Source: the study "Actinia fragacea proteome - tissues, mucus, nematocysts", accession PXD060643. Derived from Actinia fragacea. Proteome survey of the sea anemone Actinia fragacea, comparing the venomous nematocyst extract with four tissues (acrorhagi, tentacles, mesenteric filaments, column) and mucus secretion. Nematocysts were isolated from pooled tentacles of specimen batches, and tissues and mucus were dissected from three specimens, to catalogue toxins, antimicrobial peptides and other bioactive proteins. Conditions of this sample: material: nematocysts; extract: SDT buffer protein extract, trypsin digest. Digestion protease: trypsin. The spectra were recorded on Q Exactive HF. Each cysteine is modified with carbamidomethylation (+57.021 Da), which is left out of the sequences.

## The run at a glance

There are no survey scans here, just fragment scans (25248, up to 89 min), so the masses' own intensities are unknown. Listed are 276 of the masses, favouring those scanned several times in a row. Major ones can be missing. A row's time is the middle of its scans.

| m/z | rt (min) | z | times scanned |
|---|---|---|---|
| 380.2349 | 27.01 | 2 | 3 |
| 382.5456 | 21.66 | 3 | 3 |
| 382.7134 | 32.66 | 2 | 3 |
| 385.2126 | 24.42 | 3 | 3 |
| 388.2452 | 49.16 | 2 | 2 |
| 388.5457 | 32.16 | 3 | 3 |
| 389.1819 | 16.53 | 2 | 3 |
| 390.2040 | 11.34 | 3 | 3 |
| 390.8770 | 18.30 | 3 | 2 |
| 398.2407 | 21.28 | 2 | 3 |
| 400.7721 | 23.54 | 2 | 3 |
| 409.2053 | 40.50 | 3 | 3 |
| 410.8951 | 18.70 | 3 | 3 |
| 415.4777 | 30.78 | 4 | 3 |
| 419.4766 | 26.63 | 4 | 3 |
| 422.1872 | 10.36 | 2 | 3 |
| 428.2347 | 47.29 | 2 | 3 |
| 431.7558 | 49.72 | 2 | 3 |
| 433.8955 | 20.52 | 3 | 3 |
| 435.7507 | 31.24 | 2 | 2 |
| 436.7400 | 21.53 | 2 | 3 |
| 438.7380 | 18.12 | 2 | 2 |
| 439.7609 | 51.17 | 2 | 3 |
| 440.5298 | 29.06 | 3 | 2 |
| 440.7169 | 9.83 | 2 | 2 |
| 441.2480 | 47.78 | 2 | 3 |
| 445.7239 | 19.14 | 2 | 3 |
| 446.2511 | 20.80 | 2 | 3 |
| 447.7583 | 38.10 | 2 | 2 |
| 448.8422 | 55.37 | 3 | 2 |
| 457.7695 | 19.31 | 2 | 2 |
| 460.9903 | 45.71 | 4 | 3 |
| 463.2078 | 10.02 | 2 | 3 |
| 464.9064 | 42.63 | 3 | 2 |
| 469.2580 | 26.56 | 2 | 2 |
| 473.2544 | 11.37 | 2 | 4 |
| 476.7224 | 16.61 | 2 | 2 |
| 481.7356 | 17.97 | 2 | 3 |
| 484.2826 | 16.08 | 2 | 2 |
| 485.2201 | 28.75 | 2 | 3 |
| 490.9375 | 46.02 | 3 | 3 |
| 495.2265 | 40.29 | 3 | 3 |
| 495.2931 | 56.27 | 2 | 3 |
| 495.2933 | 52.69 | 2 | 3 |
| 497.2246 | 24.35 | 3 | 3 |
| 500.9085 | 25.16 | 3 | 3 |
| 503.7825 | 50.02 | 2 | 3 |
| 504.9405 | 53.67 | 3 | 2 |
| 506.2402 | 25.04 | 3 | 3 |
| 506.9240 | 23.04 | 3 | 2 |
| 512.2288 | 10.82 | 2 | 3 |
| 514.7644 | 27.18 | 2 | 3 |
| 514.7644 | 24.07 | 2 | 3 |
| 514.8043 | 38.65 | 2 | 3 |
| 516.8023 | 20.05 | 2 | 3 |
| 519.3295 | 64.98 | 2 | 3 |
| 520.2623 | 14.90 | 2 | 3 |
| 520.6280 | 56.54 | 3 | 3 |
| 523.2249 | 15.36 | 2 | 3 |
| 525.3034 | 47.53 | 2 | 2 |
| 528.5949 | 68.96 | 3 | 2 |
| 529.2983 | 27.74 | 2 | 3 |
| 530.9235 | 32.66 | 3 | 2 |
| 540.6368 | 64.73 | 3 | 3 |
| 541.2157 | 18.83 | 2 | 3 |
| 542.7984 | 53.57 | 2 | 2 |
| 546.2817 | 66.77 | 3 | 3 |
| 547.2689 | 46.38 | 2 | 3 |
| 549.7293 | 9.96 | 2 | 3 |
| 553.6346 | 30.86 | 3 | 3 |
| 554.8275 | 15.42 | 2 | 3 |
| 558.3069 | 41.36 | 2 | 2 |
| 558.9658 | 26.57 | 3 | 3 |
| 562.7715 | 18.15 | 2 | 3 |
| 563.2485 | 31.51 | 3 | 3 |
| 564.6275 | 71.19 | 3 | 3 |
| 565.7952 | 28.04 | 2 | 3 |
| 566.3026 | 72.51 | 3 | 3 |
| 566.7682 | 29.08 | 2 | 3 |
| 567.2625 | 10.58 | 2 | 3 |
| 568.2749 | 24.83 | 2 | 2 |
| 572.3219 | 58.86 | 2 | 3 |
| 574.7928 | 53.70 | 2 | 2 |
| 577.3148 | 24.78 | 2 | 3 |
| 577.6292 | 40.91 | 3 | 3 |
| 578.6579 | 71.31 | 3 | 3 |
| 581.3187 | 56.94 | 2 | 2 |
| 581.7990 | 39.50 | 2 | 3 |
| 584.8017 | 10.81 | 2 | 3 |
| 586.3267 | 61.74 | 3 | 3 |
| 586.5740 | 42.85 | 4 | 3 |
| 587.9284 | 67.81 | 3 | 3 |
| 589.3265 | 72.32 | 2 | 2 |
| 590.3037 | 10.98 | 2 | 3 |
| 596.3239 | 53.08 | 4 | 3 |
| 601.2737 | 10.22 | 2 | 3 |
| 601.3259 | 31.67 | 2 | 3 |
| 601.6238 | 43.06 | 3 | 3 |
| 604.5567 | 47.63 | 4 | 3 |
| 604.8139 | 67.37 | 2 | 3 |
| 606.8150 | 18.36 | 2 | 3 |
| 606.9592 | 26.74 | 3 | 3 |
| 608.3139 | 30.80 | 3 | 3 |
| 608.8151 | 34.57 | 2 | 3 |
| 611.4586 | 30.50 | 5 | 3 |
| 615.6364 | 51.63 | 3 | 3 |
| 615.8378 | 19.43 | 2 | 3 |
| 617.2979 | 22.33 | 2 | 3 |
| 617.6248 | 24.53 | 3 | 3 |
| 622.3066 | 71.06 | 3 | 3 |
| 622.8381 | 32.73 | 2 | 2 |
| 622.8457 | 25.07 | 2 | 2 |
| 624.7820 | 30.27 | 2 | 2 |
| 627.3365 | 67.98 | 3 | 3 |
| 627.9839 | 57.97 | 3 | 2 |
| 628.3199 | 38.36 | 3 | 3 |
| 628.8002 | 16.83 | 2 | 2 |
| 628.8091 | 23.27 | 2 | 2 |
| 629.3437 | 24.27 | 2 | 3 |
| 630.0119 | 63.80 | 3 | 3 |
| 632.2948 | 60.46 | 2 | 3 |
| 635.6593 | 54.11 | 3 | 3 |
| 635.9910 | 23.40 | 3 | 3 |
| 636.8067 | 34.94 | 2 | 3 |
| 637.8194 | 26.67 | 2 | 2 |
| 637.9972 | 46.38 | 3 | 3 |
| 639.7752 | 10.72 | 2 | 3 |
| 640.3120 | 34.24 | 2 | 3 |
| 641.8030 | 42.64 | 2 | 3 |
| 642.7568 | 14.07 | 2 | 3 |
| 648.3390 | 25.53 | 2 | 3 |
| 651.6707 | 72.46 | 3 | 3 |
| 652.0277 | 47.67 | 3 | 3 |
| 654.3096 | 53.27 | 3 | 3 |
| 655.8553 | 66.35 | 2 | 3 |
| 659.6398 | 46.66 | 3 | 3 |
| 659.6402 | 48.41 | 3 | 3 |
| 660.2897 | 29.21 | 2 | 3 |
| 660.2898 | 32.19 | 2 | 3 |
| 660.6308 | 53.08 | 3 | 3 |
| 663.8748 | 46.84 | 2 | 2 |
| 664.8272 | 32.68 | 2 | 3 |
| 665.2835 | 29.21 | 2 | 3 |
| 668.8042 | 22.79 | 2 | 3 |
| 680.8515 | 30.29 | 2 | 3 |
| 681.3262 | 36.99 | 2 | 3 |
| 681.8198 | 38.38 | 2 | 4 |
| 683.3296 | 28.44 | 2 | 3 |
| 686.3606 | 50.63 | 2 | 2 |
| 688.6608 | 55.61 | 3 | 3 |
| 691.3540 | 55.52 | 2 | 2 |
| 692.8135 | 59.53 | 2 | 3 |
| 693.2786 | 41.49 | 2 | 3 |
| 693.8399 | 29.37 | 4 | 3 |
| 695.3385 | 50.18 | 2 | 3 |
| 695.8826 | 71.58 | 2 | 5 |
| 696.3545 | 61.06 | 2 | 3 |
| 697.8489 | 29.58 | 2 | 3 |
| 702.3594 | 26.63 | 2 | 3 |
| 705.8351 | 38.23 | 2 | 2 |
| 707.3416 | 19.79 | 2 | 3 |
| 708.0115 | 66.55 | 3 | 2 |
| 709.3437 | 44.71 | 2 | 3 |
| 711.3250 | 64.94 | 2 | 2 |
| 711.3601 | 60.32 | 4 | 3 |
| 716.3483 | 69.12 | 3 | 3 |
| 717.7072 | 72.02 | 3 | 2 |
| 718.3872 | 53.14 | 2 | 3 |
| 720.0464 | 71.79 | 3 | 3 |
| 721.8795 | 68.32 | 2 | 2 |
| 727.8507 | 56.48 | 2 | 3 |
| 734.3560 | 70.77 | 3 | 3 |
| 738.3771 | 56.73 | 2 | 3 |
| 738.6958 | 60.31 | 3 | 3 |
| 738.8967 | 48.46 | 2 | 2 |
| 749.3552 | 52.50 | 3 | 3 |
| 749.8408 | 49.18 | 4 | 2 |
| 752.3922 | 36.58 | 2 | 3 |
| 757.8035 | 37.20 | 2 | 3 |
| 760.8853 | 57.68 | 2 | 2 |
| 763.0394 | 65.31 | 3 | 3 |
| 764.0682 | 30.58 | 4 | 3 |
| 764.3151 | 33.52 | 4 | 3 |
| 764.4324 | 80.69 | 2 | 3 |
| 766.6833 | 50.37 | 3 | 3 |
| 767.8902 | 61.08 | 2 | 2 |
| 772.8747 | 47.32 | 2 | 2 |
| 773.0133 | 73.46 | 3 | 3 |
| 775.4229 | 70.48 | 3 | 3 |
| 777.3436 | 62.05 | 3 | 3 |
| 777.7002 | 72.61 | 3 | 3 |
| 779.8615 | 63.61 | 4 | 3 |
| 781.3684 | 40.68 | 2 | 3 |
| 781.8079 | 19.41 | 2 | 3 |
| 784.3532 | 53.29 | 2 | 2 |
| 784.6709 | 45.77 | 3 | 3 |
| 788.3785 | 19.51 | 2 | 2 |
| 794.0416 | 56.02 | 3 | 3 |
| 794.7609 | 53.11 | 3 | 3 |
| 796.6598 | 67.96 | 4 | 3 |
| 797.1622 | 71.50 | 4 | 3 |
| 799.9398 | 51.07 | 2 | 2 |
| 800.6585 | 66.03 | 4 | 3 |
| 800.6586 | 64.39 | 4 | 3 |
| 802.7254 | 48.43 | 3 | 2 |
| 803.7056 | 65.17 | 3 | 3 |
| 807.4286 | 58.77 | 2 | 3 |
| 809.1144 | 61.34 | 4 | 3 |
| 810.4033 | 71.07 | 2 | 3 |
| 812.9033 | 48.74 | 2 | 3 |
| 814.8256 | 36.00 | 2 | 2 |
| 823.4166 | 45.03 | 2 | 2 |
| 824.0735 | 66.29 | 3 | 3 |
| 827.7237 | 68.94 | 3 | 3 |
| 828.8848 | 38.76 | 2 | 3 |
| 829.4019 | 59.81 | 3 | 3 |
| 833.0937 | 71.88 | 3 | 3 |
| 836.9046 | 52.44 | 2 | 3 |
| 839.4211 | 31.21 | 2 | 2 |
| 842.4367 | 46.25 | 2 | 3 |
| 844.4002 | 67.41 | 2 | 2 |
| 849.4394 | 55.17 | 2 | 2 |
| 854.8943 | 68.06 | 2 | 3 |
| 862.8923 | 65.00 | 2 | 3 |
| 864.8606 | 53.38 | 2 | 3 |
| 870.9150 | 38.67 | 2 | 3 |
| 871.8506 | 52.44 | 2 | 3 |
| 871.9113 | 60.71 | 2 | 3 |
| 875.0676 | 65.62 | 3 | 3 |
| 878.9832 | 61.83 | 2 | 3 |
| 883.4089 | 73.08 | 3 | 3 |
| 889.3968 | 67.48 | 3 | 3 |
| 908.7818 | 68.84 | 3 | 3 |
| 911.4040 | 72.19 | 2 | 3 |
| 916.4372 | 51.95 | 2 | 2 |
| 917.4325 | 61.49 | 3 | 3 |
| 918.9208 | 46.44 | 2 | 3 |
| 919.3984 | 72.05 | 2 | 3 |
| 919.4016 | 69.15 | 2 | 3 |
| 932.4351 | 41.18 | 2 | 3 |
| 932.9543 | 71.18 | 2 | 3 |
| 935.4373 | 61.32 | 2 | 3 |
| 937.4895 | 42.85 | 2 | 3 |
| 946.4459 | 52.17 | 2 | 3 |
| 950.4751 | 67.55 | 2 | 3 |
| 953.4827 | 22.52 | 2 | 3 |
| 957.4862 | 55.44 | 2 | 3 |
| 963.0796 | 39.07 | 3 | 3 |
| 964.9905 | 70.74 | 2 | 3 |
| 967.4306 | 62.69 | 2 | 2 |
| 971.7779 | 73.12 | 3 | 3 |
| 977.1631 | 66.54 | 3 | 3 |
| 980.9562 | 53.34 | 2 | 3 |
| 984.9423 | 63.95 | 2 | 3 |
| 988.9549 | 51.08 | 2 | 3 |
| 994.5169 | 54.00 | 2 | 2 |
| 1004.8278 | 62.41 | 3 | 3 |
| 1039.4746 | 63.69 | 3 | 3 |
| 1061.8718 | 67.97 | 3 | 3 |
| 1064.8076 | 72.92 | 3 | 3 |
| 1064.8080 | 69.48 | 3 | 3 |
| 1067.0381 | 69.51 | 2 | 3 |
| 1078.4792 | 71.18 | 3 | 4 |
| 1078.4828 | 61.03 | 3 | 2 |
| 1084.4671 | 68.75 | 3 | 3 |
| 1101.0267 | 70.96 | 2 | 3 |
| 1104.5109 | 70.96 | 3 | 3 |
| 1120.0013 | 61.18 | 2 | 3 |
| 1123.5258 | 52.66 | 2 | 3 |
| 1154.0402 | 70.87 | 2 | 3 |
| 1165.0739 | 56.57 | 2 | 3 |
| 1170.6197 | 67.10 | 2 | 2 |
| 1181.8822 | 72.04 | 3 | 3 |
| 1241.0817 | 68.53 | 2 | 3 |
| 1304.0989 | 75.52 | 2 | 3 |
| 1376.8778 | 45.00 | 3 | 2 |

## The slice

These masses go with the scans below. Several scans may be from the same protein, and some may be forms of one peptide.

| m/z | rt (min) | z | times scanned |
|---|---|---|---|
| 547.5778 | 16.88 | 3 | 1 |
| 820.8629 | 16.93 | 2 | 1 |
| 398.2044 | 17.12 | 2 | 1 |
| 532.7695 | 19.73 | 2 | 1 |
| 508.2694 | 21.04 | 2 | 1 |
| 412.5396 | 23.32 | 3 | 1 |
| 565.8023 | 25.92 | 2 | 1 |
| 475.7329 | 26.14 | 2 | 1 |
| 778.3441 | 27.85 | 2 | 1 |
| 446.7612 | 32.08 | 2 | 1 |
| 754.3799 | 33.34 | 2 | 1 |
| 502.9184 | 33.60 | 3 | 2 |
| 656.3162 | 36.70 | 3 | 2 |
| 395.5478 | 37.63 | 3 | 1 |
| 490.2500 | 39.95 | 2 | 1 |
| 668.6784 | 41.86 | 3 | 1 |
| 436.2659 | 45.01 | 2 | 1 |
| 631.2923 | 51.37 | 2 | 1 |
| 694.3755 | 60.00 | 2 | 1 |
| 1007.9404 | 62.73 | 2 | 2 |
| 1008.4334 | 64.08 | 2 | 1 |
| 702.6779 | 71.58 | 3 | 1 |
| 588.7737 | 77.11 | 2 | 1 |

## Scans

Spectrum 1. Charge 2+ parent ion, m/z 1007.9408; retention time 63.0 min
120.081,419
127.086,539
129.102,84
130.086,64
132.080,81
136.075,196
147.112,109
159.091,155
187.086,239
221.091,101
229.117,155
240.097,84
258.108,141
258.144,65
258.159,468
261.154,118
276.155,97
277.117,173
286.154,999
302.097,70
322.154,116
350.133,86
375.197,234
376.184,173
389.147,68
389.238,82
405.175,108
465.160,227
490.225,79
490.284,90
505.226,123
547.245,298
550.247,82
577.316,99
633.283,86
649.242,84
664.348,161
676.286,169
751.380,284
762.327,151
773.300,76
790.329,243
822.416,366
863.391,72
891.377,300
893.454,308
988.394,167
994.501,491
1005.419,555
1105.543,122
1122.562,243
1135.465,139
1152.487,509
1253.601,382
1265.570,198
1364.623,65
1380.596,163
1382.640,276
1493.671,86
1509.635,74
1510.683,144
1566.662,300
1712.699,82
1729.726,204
Peptide matches:
1) VWYGEDLFNTNEGDNGGK | 99%
From: Uncharacterized protein LOC116294986 (LOC116294986, A0A6P8HTI4, Actinia tenebrosa)
Peak annotations: b(2) = 286.154, y(10) = 1005.419, y(11) = 1152.487, a(2) = 258.159, Imm-F = 120.081, y(9) = 891.377, y(15) = 1566.662, y(6) = 547.245, y(8) = 790.329, y(4) = 375.197, int YGED = 465.160, y(16) = 1729.726, y(12) = 1265.570, Imm-Y = 136.075, int DLF = 376.184, y(7) = 676.286, y(10)-NH3 = 988.394, y(13) = 1380.596, Imm-W = 159.091, int DL = 229.117, y(11)-NH3 = 1135.465, int EDLF = 505.226, y(3) = 261.154, y(1) = 147.112, int YG = 221.091, int YGE = 350.133, y(12)(2+) = 633.283, y(1)-H2O = 129.102, y(16)-NH3 = 1712.699, y(5) = 490.225, y(8)-NH3 = 773.300, y(14) = 1509.635, b(7) = 863.391, int GED = 302.097, y(1)-NH3 = 130.086

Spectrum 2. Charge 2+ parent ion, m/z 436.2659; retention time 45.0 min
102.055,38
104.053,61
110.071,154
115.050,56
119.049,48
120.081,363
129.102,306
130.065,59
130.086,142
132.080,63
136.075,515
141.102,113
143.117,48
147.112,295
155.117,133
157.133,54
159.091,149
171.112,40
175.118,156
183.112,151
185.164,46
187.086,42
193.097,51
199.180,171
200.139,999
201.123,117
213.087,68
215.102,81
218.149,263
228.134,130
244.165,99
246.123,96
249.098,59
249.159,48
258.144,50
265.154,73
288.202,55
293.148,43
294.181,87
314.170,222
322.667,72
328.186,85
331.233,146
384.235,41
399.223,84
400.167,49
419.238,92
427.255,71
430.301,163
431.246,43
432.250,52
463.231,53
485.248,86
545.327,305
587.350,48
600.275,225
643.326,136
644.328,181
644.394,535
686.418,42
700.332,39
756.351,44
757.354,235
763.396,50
Peptide matches:
1) NIVDVLAK | 99%
From: Dual serine/threonine and tyrosine protein kinase (LOC116307807, A0A6P8J227, Actinia tenebrosa)
Peak annotations: a(2) = 200.139, y(6) = 644.394, y(1)-H2O = 129.102, y(5) = 545.327, y(1) = 147.112, y(2) = 218.149, int VDV = 314.170, y(4) = 430.301, y(3) = 331.233, y(1)-NH3 = 130.086, b(2) = 228.134, y(2)-NH3 = 201.123, int IVD = 328.186, int DVLA = 399.223, precursor-H2O(2+) = 427.255

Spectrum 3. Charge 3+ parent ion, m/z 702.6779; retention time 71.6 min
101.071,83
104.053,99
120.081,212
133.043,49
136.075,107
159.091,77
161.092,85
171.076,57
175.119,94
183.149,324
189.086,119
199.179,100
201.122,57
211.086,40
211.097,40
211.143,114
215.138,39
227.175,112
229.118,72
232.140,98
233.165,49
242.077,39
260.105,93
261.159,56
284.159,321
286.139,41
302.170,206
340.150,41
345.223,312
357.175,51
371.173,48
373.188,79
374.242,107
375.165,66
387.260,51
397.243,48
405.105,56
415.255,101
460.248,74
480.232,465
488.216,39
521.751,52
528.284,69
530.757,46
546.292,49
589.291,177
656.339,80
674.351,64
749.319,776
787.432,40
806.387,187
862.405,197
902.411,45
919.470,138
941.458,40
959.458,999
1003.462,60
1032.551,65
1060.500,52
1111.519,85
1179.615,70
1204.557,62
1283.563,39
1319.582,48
Peptide matches:
1) TSILMQLDGSTPICEDIGR | 99%
From: Mitochondrial-processing peptidase subunit beta (LOC116305449, A0A6P8IZ41, Actinia tenebrosa)
Peak annotations: y(8) = 959.458, y(6) = 749.319, y(8)(2+) = 480.232, int PI-CO = 183.149, b(3)-H2O = 284.159, y(3) = 345.223, b(3) = 302.170, y(7) = 862.405, y(5) = 589.291, b(2) = 189.086, int PI = 211.143, int IL = 227.175, b(4) = 415.255, int IL-CO = 199.179, Imm-M = 104.053, y(2) = 232.140, y(1) = 175.119, int MQ = 260.105, a(2) = 161.092, Imm-Q = 101.071, b(6)-H2O = 656.339, int LMQ = 373.188, y(4) = 460.248, int LD = 229.118, b(5)-H2O = 528.284, y(6)(2+) = 375.165, b(6) = 674.351, y(11) = 1204.557, b(2)-H2O = 171.076, int SI = 201.122, int CED = 405.105, y(9)-H2O(2+) = 521.751, y(9) = 1060.500, int QLD = 357.175, a(4) = 387.260, Imm-C(cam) = 133.043, b(5) = 546.292, y(12) = 1319.582, int PIC = 371.173, b(4)-H2O = 397.243, y(9)(2+) = 530.757, int LDG = 286.139, b(7) = 787.432, int MQLD = 488.216

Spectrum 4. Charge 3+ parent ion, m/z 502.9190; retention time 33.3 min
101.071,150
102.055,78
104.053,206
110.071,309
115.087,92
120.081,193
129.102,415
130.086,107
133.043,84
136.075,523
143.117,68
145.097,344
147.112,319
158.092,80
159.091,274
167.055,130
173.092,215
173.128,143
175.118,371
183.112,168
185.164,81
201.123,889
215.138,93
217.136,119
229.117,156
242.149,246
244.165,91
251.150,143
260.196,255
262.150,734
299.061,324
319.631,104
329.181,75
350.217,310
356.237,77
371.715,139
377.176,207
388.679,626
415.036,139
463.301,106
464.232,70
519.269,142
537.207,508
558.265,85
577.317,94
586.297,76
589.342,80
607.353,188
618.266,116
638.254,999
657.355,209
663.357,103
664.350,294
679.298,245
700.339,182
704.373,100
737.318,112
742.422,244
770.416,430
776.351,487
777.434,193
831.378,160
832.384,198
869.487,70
Peptide matches:
1) LVHLSGYVTCDSR | 99%
From: Uncharacterized protein LOC116294986 (LOC116294986, A0A6P8HTI4, Actinia tenebrosa)
Peak annotations: y(5) = 638.254, y(2) = 262.150, Imm-Y = 136.075, y(4) = 537.207, b(7) = 770.416, y(1) = 175.118, b(3) = 350.217, Imm-H = 110.071, a(7) = 742.422, y(3) = 377.176, b(6) = 607.353, y(6) = 737.318, b(4) = 463.301, y(5)(2+) = 319.631, Imm-C(cam) = 133.043, a(2) = 185.164, y(1)-NH3 = 158.092, b(6)-H2O = 589.342, b(8) = 869.487

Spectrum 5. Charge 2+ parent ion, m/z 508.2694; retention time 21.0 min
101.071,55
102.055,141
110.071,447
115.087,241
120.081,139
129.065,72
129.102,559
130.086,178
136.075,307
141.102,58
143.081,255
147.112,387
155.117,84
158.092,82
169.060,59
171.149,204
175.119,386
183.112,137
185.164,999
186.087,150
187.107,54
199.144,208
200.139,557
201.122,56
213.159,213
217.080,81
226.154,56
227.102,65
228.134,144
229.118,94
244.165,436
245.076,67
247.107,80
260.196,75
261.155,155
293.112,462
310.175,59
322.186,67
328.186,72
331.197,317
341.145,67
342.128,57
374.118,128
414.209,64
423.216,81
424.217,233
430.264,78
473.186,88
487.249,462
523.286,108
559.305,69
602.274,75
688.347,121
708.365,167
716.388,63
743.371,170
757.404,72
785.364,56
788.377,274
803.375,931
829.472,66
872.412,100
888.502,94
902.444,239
Peptide matches:
1) LVDEEVSPK | 99%
From: Caldesmon-like isoform X1 (LOC116296751, A0A6P8I7L5, Actinia tenebrosa)
Peak annotations: a(2) = 185.164, y(7) = 803.375, y(1)-H2O = 129.102, y(2) = 244.165, y(1) = 147.112, y(3) = 331.197, y(8) = 902.444, b(2) = 213.159, y(1)-NH3 = 130.086, Imm-E = 102.055, int DEE = 374.118, y(6) = 688.347, int VDEE = 473.186, y(4) = 430.264, b(3) = 328.186, y(5) = 559.305, b(3)-H2O = 310.175, y(7)-H2O = 785.364, y(2)-H2O = 226.154
Probable co-eluting peptide: AAEGYVGGYK/2 at m/z 507.75, with b(2) = 143.081, y(4) = 424.217, y(5) = 523.286, y(7) = 743.371, y(8) = 872.412

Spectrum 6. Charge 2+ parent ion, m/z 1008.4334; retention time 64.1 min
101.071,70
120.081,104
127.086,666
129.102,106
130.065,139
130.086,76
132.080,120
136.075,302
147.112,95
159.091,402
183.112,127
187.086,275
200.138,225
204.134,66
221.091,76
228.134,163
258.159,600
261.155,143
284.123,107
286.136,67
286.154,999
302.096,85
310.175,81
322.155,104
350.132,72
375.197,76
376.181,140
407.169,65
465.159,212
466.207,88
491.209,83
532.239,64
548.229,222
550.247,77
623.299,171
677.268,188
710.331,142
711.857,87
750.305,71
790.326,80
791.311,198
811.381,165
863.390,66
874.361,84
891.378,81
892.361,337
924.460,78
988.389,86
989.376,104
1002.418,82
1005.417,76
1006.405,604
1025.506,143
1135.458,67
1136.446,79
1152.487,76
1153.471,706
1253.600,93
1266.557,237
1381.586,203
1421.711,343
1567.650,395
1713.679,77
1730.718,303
Compared with scan 1, the neutral mass is about 0.99 Da heavier. Shared peaks include that scan's b(2), b(7), y(1) and y(3). Shifted by that mass: scan 1's y(4) to 376.181, y(5) to 491.209, y(6) to 548.229, y(7) to 677.268, y(8) to 791.311.
Peptide matches:
1) VWYGEDLFNTNEGDN(deam)GGK | 98%
From: Uncharacterized protein LOC116294986 (LOC116294986, A0A6P8HTI4, Actinia tenebrosa)
Peak annotations: b(2) = 286.154, y(11) = 1153.471, y(10) = 1006.405, a(2) = 258.159, Imm-W = 159.091, y(15) = 1567.650, y(9) = 892.361, y(16) = 1730.718, Imm-Y = 136.075, y(12) = 1266.557, y(6) = 548.229, int YGED = 465.159, y(13) = 1381.586, y(8) = 791.311, y(7) = 677.268, y(3) = 261.155, y(4) = 376.181, y(1)-H2O = 129.102, y(10)-NH3 = 989.376, Imm-F = 120.081, y(1) = 147.112, y(10)-H2O = 988.389, int GED = 302.096, y(5) = 491.209, y(11)-NH3 = 1136.446, y(16)-NH3 = 1713.679, int YG = 221.091, y(1)-NH3 = 130.086, int YGE = 350.132, b(6) = 750.305, y(11)-H2O = 1135.458, y(2) = 204.134, b(7) = 863.390, int WYG = 407.169

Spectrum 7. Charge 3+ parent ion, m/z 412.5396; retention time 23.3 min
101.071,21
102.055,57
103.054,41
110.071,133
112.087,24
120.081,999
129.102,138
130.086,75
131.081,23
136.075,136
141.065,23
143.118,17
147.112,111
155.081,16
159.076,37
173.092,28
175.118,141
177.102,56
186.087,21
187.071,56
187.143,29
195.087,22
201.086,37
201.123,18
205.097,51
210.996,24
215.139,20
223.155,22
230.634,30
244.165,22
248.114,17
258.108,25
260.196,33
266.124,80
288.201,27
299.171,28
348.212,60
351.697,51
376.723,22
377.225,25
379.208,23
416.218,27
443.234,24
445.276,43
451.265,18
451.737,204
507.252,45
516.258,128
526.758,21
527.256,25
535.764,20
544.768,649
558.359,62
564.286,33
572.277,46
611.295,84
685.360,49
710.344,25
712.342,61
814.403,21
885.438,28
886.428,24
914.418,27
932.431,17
Peptide matches:
1) FGEAEIERER | 99%
From: Mitochondrial-processing peptidase subunit beta (LOC116305449, A0A6P8IZ41, Actinia tenebrosa)
Peak annotations: Imm-F = 120.081, y(9)(2+) = 544.768, y(7)(2+) = 451.737, y(1) = 175.118, y(8)(2+) = 516.258, Imm-E = 102.055, int GE = 187.071, a(2) = 177.102, b(2) = 205.097, y(5)(2+) = 351.697, y(5)-NH3 = 685.360, y(4)-NH3 = 572.277, y(8)-H2O(2+) = 507.252, int GE-CO = 159.076, int EA = 201.086, y(3)(2+) = 230.634, int EA-CO = 173.092, y(7)-NH3 = 885.438, y(6)(2+) = 416.218, int GEA = 258.108, Imm-R-NH3 = 112.087, y(3)-NH3 = 443.234, y(6)-NH3 = 814.403, y(9)-H2O(2+) = 535.764

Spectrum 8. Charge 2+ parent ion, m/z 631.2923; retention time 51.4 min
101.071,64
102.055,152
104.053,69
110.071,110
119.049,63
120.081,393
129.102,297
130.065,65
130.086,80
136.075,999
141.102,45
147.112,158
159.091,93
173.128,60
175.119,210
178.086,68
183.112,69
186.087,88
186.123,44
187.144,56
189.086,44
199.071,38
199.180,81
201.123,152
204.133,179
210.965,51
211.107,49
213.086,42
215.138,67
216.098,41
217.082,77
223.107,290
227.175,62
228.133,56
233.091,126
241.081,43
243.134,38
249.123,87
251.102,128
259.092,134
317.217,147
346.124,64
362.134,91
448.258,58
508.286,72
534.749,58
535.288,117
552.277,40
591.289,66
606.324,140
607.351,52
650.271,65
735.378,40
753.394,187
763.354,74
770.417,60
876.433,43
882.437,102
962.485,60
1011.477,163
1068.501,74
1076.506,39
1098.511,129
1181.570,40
Peptide matches:
1) YSEEFASMLGK | 99%
From: Dual serine/threonine and tyrosine protein kinase (LOC116307807, A0A6P8J227, Actinia tenebrosa)
Peak annotations: Imm-Y = 136.075, Imm-F = 120.081, y(1)-H2O = 129.102, a(2) = 223.107, y(7) = 753.394, y(2) = 204.133, y(9) = 1011.477, y(1) = 147.112, Imm-E = 102.055, y(3) = 317.217, y(6) = 606.324, int EE = 259.092, y(10) = 1098.511, b(2) = 251.102, b(2)-H2O = 233.091, y(5) = 535.288, y(8) = 882.437, b(3)-H2O = 362.134, y(1)-NH3 = 130.086, int SE = 217.082, Imm-M = 104.053, int SEE = 346.124, y(4) = 448.258, int SE-CO = 189.086, y(2)-H2O = 186.123, int EE-H2O = 241.081, y(7)-H2O = 735.378, int SE-H2O = 199.071

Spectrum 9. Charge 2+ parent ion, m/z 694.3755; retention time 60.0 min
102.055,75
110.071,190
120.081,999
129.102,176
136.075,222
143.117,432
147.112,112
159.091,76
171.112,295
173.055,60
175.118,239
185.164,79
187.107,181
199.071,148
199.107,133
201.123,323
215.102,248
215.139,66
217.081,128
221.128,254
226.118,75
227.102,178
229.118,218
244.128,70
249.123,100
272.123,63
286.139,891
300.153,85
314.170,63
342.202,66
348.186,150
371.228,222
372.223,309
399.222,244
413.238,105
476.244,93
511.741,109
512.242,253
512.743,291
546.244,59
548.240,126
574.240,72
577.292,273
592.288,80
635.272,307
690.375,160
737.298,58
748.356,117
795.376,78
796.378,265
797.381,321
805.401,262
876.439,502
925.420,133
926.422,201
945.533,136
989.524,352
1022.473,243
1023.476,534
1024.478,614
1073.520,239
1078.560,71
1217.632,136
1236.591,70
Peptide matches:
1) AVDILADITQNSK | 99%
From: Mitochondrial-processing peptidase subunit beta (LOC116305449, A0A6P8IZ41, Actinia tenebrosa)
Peak annotations: b(3) = 286.139, y(8) = 876.439, a(2) = 143.117, y(9) = 989.524, b(2) = 171.112, y(5) = 577.292, y(7) = 805.401, b(4) = 399.222, a(4) = 371.228, y(1)-H2O = 129.102, y(6) = 690.375, y(3) = 348.186, y(11) = 1217.632, y(1) = 147.112, int DILA = 413.238, y(4) = 476.244, int LAD = 300.153, int DIL = 342.202

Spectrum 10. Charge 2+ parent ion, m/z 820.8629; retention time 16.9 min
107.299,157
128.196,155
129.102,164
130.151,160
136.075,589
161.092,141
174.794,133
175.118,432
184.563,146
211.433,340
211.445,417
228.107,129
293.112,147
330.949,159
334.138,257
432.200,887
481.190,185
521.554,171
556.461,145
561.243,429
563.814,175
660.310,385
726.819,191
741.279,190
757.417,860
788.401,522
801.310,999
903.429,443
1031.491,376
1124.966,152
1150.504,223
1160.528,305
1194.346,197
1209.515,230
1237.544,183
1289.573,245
Peptide matches:
1) STYEEQDKVEPCR | 99%
From: Mitochondrial-processing peptidase subunit beta (LOC116305449, A0A6P8IZ41, Actinia tenebrosa)
Peak annotations: y(3) = 432.200, Imm-Y = 136.075, y(6) = 788.401, y(7) = 903.429, y(1) = 175.118, y(4) = 561.243, y(5) = 660.310, y(8) = 1031.491, y(9) = 1160.528, b(3)-H2O = 334.138, y(10) = 1289.573, b(10) = 1209.515, y(11)(2+) = 726.819, b(4) = 481.190, int YE = 293.112, a(2) = 161.092

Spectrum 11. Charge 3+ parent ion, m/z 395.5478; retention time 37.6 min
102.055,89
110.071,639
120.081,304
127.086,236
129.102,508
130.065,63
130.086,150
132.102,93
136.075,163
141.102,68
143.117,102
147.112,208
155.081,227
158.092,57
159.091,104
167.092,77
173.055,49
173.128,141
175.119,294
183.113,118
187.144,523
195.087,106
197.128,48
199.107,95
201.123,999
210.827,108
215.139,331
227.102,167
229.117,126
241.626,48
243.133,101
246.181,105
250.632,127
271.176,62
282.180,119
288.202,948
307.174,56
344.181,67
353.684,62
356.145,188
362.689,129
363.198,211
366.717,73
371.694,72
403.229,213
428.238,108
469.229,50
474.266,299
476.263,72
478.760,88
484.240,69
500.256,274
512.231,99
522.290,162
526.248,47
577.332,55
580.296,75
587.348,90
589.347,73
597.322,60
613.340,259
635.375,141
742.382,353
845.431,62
Peptide matches:
1) DLTLELHTSR | 99%
From: Dual serine/threonine and tyrosine protein kinase (LOC116307807, A0A6P8J227, Actinia tenebrosa)
Peak annotations: a(2) = 201.123, Imm-H = 110.071, y(6) = 742.382, y(1) = 175.119, y(4) = 500.256, y(5) = 613.340, y(3) = 363.198, y(6)-H2O(2+) = 362.689, y(4)(2+) = 250.632, b(2) = 229.117, y(7)(2+) = 428.238, Imm-E = 102.055, y(8)(2+) = 478.760, y(6)(2+) = 371.694, int TLE = 344.181, y(1)-NH3 = 158.092, y(5)(2+) = 307.174, y(4)-H2O(2+) = 241.626
Probable co-eluting peptide: LKPEELADLR/3 at m/z 395.23, with y(2) = 288.202, y(3) = 403.229, y(4) = 474.266, y(5) = 587.348, b(5) = 597.322, y(7) = 845.431

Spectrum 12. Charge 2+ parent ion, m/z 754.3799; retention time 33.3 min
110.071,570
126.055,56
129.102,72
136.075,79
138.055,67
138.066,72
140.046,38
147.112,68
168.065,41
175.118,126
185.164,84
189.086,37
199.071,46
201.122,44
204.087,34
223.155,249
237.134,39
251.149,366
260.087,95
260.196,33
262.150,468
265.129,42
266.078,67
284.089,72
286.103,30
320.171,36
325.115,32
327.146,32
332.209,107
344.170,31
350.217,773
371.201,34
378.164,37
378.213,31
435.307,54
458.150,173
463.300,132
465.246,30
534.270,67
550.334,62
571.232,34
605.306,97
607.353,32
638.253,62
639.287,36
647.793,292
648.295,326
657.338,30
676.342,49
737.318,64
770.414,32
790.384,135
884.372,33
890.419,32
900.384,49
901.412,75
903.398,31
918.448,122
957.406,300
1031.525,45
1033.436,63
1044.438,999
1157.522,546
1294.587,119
Peptide matches:
1) LVHLSGYVTCDSR as its M+1 isotope | 90%
From: Uncharacterized protein LOC116294986 (LOC116294986, A0A6P8HTI4, Actinia tenebrosa)
Peak annotations: y(9) = 1044.438, b(3) = 350.217, Imm-H = 110.071, y(10) = 1157.522, y(2) = 262.150, int HL = 251.149, y(11)(2+)+i = 648.295, y(8) = 957.406, y(11)(2+) = 647.793, int HL-CO = 223.155, b(4) = 463.300, y(1) = 175.118, y(11) = 1294.587, b(3)-H2O = 332.209, a(2) = 185.164, Imm-Y = 136.075, y(6) = 737.318, b(5) = 550.334, y(5) = 638.253, a(4) = 435.307, y(7) = 900.384, int LS = 201.122, int VH = 237.134, y(11)-NH3(2+) = 639.287, b(7) = 770.414, b(6) = 607.353

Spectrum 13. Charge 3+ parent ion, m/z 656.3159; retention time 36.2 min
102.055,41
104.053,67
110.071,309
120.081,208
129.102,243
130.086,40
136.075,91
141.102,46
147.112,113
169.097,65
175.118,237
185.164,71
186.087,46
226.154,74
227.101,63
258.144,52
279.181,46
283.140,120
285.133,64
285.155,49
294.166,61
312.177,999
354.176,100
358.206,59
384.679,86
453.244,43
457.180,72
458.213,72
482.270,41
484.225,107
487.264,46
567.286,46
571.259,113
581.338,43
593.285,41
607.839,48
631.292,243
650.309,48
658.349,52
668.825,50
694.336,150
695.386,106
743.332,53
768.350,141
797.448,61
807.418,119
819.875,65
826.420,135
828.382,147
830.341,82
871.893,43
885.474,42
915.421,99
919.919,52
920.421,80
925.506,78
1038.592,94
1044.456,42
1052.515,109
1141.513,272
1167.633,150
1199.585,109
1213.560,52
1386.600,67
Peptide matches: unassigned

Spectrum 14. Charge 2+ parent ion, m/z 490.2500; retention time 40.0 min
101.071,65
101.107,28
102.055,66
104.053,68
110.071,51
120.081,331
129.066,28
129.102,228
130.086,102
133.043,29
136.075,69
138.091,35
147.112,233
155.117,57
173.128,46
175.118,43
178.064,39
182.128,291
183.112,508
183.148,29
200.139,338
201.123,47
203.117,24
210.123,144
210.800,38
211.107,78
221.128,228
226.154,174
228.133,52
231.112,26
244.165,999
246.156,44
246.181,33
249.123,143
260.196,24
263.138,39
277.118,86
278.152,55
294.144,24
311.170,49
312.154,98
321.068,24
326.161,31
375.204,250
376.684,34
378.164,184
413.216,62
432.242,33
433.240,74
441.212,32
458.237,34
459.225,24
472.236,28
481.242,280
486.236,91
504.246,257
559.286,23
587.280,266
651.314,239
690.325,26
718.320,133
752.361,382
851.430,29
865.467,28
Peptide matches: unidentified

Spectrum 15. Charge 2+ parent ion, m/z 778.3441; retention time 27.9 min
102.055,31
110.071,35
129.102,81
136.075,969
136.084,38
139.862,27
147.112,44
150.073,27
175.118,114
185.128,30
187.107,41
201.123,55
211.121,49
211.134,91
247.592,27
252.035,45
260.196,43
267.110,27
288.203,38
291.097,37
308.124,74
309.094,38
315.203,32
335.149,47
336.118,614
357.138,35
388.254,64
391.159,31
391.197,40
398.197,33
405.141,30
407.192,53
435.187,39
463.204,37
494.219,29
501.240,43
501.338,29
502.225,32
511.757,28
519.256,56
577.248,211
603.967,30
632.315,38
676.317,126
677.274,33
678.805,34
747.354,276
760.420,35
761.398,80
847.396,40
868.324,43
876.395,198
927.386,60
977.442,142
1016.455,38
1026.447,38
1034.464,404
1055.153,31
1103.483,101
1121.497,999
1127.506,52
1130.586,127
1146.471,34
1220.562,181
Peptide matches:
1) DGYVSGTEAVNQCR | 99%
From: Dual serine/threonine and tyrosine protein kinase (LOC116307807, A0A6P8J227, Actinia tenebrosa)
Peak annotations: y(10) = 1121.497, Imm-Y = 136.075, b(3) = 336.118, y(9) = 1034.464, y(6) = 747.354, y(4) = 577.248, y(7) = 876.395, y(11) = 1220.562, y(8) = 977.442, y(5) = 676.317, y(1) = 175.118, y(10)-H2O = 1103.483, a(3) = 308.124, a(4) = 407.192, y(2) = 335.149, int VS = 187.107, b(4) = 435.187, y(9)-H2O = 1016.455, y(3) = 463.204, Imm-E = 102.055

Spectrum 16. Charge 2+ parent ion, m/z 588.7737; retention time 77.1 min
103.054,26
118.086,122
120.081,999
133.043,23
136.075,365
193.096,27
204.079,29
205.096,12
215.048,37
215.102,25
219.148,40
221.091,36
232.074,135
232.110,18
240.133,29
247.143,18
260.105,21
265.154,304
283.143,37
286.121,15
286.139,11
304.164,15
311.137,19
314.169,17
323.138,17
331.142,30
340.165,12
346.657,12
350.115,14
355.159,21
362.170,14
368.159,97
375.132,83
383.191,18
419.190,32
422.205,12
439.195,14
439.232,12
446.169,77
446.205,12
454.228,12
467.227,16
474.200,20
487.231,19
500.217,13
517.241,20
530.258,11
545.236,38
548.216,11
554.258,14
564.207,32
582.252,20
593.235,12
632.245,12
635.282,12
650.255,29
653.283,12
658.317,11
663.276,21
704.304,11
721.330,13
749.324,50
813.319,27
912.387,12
Peptide matches:
1) ACVDVFGYFV | 99%
From: Uncharacterized protein LOC116294986 (LOC116294986, A0A6P8HTI4, Actinia tenebrosa)
Peak annotations: Imm-F = 120.081, Imm-Y = 136.075, y(2) = 265.154, b(2) = 232.074, y(1) = 118.086, int FGY = 368.159, int CVD = 375.132, b(4) = 446.169, b(7) = 749.324, b(5) = 545.236, int YF-CO = 283.143, int GY = 221.091, int DVFG = 419.190, b(3) = 331.142, a(2) = 204.079, int GY-CO = 193.096, int VD = 215.102, Imm-C(cam) = 133.043, int CV = 260.105, int CVDV = 474.200, a(5) = 517.241, int YF = 311.137, y(2)-H2O = 247.143, int CV-CO = 232.110, int VDV = 314.169, y(4)-H2O = 467.227, int VFG = 304.164, int DVF = 362.170, a(7) = 721.330, b(8) = 912.387, int FG = 205.096

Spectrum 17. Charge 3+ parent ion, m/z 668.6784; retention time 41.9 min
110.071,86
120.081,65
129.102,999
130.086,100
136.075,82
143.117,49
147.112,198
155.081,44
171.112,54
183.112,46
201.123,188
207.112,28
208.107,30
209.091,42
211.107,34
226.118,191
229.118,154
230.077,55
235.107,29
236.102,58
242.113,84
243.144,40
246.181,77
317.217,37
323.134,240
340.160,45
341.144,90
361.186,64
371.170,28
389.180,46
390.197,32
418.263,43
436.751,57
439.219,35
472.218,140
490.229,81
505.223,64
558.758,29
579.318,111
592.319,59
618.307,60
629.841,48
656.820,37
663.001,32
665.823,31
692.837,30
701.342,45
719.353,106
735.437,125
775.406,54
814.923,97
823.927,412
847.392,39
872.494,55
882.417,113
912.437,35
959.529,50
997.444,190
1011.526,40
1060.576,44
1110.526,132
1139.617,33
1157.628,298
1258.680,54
Peptide matches:
1) DNKPGSFTPTSHGFLTAVK | 99%
From: Uncharacterized protein LOC116294986 (LOC116294986, A0A6P8HTI4, Actinia tenebrosa)
Peak annotations: y(1)-H2O = 129.102, y(16)(2+) = 823.927, y(11) = 1157.628, y(1) = 147.112, y(4)-NH3(2+) = 201.123, y(7) = 735.437, y(11)(2+) = 579.318, y(1)-NH3 = 130.086, y(16)-H2O(2+) = 814.923, b(3)-NH3 = 341.144, Imm-H = 110.071, int PGS = 242.113, int PGSFT = 490.229, y(2) = 246.181, Imm-F = 120.081, y(17)(3+) = 592.319, y(8)(2+) = 436.751, y(8) = 872.494, b(2) = 230.077, y(15)(2+) = 775.406, y(12) = 1258.680, int AV = 171.112, y(9) = 959.529, int AV-CO = 143.117, y(12)(2+) = 629.841, int PGSF = 389.180, b(3)-H2O = 340.160, int PG = 155.081, y(10) = 1060.576, y(4) = 418.263, int NK = 243.144, b(8) = 847.392, y(3) = 317.217, y(11)-H2O = 1139.617, precursor-NH3(3+) = 663.001, int SF = 235.107, int SF-CO = 207.112

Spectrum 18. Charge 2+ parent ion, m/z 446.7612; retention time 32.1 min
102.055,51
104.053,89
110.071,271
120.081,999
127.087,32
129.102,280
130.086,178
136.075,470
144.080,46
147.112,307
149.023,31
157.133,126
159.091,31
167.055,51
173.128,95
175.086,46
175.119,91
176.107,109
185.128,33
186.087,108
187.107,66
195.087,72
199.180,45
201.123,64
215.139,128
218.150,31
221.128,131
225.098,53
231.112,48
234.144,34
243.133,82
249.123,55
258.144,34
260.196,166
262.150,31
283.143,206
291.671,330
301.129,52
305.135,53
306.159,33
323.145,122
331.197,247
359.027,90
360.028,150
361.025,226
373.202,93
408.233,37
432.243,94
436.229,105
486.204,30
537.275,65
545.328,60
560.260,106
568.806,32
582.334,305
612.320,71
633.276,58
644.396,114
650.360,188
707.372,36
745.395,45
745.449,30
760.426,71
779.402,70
Peptide matches:
1) FTVITPSK | 99%
From: Uncharacterized protein LOC116286600 (LOC116286600, A0A6P8GXL8, Actinia tenebrosa)
Peak annotations: Imm-F = 120.081, y(1) = 147.112, y(1)-H2O = 129.102, y(3) = 331.197, y(1)-NH3 = 130.086, a(2) = 221.128, y(6) = 644.396, y(4) = 432.243, y(5) = 545.328, b(2) = 249.123, b(2)-H2O = 231.112, y(2) = 234.144, y(7) = 745.449

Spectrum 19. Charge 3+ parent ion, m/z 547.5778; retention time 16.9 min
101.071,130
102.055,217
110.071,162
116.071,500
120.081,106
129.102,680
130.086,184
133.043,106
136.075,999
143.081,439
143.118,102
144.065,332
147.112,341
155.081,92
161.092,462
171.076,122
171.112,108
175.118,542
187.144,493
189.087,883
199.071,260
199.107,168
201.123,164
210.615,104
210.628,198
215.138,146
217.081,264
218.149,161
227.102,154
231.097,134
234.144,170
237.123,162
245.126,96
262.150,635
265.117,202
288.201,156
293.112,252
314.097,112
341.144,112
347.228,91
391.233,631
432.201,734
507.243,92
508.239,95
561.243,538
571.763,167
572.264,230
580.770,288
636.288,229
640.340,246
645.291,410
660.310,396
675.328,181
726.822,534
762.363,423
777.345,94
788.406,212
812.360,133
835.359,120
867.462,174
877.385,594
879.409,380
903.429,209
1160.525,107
Same neutral mass as scan 10, at another charge and at about the same time. The peaks in common include scan 10's y(1), y(3), y(4), y(5), y(6), y(7), y(9) and y(11)(2+).
Peptide matches:
1) STYEEQDKVEPCR | 99%
From: Mitochondrial-processing peptidase subunit beta (LOC116305449, A0A6P8IZ41, Actinia tenebrosa)
Peak annotations: Imm-Y = 136.075, b(2) = 189.087, y(3) = 432.201, y(1) = 175.118, y(4) = 561.243, y(11)(2+) = 726.822, a(2) = 161.092, y(10)(2+) = 645.291, y(5) = 660.310, y(9)(2+) = 580.770, int YE = 293.112, y(9)-H2O(2+)+i = 572.264, y(10)-H2O(2+) = 636.288, Imm-E = 102.055, y(6) = 788.406, y(7) = 903.429, int TY = 265.117, int EP-CO = 199.107, y(9)-H2O(2+) = 571.763, int TY-CO = 237.123, int EP = 227.102, Imm-Q = 101.071, b(2)-H2O = 171.076, y(9) = 1160.525, Imm-C(cam) = 133.043, y(12)(2+) = 777.345, y(8)-H2O(2+) = 507.243

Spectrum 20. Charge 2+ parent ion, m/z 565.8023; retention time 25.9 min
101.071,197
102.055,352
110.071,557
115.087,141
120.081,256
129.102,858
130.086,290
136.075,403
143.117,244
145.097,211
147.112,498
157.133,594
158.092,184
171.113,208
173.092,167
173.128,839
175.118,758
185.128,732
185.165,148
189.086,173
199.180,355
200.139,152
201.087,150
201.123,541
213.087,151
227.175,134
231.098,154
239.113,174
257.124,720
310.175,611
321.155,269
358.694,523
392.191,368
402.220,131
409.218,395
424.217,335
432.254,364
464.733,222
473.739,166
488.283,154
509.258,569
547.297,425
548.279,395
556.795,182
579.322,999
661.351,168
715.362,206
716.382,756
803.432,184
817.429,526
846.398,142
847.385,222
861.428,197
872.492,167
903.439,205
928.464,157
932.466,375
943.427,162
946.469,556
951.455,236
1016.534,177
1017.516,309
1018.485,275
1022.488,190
Peptide matches:
1) LAETHFSGLR | 99%
From: Mitochondrial-processing peptidase subunit beta (LOC116305449, A0A6P8IZ41, Actinia tenebrosa)
Peak annotations: y(5) = 579.322, y(1) = 175.118, y(6) = 716.382, b(2) = 185.128, a(2) = 157.133, y(9)(2+) = 509.258, Imm-H = 110.071, y(8) = 946.469, y(7) = 817.429, y(6)(2+) = 358.694, y(7)(2+) = 409.218, y(4) = 432.254, Imm-E = 102.055, y(9) = 1017.516, Imm-F = 120.081, int GL-CO = 143.117, y(8)-H2O(2+) = 464.733, int GL = 171.113, y(1)-NH3 = 158.092, precursor-H2O(2+) = 556.795, int TH = 239.113, int AE-CO = 173.092, y(8)(2+) = 473.739, y(8)-H2O = 928.464, int ET = 231.098, int ET-H2O = 213.087, int AE = 201.087

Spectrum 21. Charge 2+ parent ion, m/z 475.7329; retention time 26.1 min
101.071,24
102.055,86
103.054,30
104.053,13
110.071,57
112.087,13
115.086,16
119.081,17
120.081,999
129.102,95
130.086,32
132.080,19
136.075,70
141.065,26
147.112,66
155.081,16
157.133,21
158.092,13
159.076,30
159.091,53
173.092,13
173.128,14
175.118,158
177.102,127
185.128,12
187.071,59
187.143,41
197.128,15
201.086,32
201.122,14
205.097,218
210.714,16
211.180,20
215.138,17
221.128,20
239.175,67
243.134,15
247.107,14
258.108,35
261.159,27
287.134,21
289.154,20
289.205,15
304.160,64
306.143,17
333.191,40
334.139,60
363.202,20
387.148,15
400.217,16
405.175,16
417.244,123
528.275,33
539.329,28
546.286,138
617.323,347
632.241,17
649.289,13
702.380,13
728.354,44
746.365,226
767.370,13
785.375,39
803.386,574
Peptide matches:
1) FGEAEIER | 99%
From: Mitochondrial-processing peptidase subunit beta (LOC116305449, A0A6P8IZ41, Actinia tenebrosa)
Peak annotations: Imm-F = 120.081, y(7) = 803.386, y(5) = 617.323, y(6) = 746.365, b(2) = 205.097, y(1) = 175.118, y(4) = 546.286, a(2) = 177.102, y(3) = 417.244, Imm-E = 102.055, y(2) = 304.160, b(3) = 334.139, int GE = 187.071, y(6)-H2O = 728.354, y(7)-H2O = 785.375, int GEA = 258.108, y(4)-H2O = 528.275, int EA = 201.086, int GE-CO = 159.076, y(2)-NH3 = 287.134, int EI-CO = 215.138, a(3) = 306.143, y(3)-NH3 = 400.217, b(4) = 405.175, int EI = 243.134, int GEAE = 387.148, y(1)-NH3 = 158.092, int EA-CO = 173.092, Imm-R-NH3 = 112.087

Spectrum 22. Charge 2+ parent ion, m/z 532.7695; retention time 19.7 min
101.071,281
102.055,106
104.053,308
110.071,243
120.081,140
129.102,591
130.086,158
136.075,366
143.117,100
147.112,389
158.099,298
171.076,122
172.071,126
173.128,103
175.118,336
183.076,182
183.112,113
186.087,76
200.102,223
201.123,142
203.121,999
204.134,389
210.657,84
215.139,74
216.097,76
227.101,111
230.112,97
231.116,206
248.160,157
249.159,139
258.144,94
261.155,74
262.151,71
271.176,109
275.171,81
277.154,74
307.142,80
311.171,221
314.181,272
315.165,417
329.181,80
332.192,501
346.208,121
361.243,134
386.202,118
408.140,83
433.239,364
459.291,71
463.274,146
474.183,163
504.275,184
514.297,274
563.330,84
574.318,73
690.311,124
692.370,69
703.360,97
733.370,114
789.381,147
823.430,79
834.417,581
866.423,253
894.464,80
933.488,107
Peptide matches:
1) MVTNEEITK | 99%
From: Uncharacterized protein LOC116286600 (LOC116286600, A0A6P8GXL8, Actinia tenebrosa)
Peak annotations: a(2) = 203.121, y(1)-H2O = 129.102, y(7) = 834.417, int VTN = 315.165, y(1) = 147.112, Imm-M = 104.053, b(2) = 231.116, int TNEE = 474.183, y(1)-NH3 = 130.086, y(2) = 248.160, y(3) = 361.243, y(6) = 733.370, y(8) = 933.488, Imm-E = 102.055
Probable co-eluting peptide: AQYEDIAQK/2 at m/z 533.26, with b(2) = 200.102, y(2) = 275.171, y(3) = 346.208, y(4) = 459.291, y(5) = 574.318, y(6) = 703.360, y(7) = 866.423

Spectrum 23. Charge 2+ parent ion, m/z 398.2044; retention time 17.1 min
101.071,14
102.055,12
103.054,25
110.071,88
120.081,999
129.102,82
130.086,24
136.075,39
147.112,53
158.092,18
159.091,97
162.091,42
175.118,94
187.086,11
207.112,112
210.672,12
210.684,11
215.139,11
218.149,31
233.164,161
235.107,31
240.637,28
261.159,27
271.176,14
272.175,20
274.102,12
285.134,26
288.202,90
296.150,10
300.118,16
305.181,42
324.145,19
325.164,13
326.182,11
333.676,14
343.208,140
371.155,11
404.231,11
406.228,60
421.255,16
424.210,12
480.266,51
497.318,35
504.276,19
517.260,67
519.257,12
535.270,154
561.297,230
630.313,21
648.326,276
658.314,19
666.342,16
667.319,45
Peptide matches:
1) FSGSEIR | 98%
From: Mitochondrial-processing peptidase subunit beta (LOC116305449, A0A6P8IZ41, Actinia tenebrosa)
Peak annotations: Imm-F = 120.081, y(6) = 648.326, y(5) = 561.297, a(2) = 207.112, y(1) = 175.118, y(2) = 288.202, b(2) = 235.107, y(6)-H2O = 630.313, y(4) = 504.276, y(1)-NH3 = 158.092, y(2)-NH3 = 271.176, int GSE = 274.102, Imm-E = 102.055

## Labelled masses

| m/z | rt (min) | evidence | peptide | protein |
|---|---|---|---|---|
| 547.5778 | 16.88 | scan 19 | STYEEQDKVEPCR | Mitochondrial-processing peptidase subunit beta (A0A6P8IZ41) |
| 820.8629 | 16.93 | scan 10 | STYEEQDKVEPCR | Mitochondrial-processing peptidase subunit beta (A0A6P8IZ41) |
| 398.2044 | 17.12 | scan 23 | FSGSEIR | Mitochondrial-processing peptidase subunit beta (A0A6P8IZ41) |
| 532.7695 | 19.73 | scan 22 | MVTNEEITK | Uncharacterized protein LOC116286600 (A0A6P8GXL8) |
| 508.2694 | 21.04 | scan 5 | LVDEEVSPK | Caldesmon-like isoform X1 (A0A6P8I7L5) |
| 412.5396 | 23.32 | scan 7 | FGEAEIERER | Mitochondrial-processing peptidase subunit beta (A0A6P8IZ41) |
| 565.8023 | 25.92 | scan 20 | LAETHFSGLR | Mitochondrial-processing peptidase subunit beta (A0A6P8IZ41) |
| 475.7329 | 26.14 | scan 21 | FGEAEIER | Mitochondrial-processing peptidase subunit beta (A0A6P8IZ41) |
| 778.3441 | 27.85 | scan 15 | DGYVSGTEAVNQCR | Dual serine/threonine and tyrosine protein kinase (A0A6P8J227) |
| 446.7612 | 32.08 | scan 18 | FTVITPSK | Uncharacterized protein LOC116286600 (A0A6P8GXL8) |
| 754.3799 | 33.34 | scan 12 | LVHLSGYVTCDSR as its M+1 isotope | Uncharacterized protein LOC116294986 (A0A6P8HTI4) |
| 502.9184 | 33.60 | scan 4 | LVHLSGYVTCDSR | Uncharacterized protein LOC116294986 (A0A6P8HTI4) |
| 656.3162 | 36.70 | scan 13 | no label | - |
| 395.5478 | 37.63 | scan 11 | DLTLELHTSR | Dual serine/threonine and tyrosine protein kinase (A0A6P8J227) |
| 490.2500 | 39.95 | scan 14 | no label | - |
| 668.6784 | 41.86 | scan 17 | DNKPGSFTPTSHGFLTAVK | Uncharacterized protein LOC116294986 (A0A6P8HTI4) |
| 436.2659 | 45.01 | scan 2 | NIVDVLAK | Dual serine/threonine and tyrosine protein kinase (A0A6P8J227) |
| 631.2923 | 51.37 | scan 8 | YSEEFASMLGK | Dual serine/threonine and tyrosine protein kinase (A0A6P8J227) |
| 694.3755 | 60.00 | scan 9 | AVDILADITQNSK | Mitochondrial-processing peptidase subunit beta (A0A6P8IZ41) |
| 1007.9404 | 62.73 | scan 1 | VWYGEDLFNTNEGDNGGK | Uncharacterized protein LOC116294986 (A0A6P8HTI4) |
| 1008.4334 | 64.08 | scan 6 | VWYGEDLFNTNEGDN(deam)GGK | Uncharacterized protein LOC116294986 (A0A6P8HTI4) |
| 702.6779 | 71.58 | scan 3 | TSILMQLDGSTPICEDIGR | Mitochondrial-processing peptidase subunit beta (A0A6P8IZ41) |
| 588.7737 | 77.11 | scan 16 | ACVDVFGYFV | Uncharacterized protein LOC116294986 (A0A6P8HTI4) |

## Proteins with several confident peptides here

- Scans 1, 4, 6, 12, 16 and 17: 4 peptides of Uncharacterized protein LOC116294986 (LOC116294986, A0A6P8HTI4, Actinia tenebrosa). These scans cover residues 44-75 and 160-187 of its 187 residues.
- Scans 2, 8, 11 and 15: 4 peptides of Dual serine/threonine and tyrosine protein kinase (LOC116307807, A0A6P8J227, Actinia tenebrosa). These scans cover residues 474-498, 652-659 and 740-749 of its 960 residues.
- Scans 3, 7, 9, 10, 19, 20, 21 and 23: 7 peptides of Mitochondrial-processing peptidase subunit beta (LOC116305449, A0A6P8IZ41, Actinia tenebrosa). These scans cover residues 150-172, 252-281 and 402-420 of its 485 residues.
- Scans 18 and 22: 2 peptides of Uncharacterized protein LOC116286600 (LOC116286600, A0A6P8GXL8, Actinia tenebrosa). These scans cover residues 860-868 and 896-903 of its 908 residues.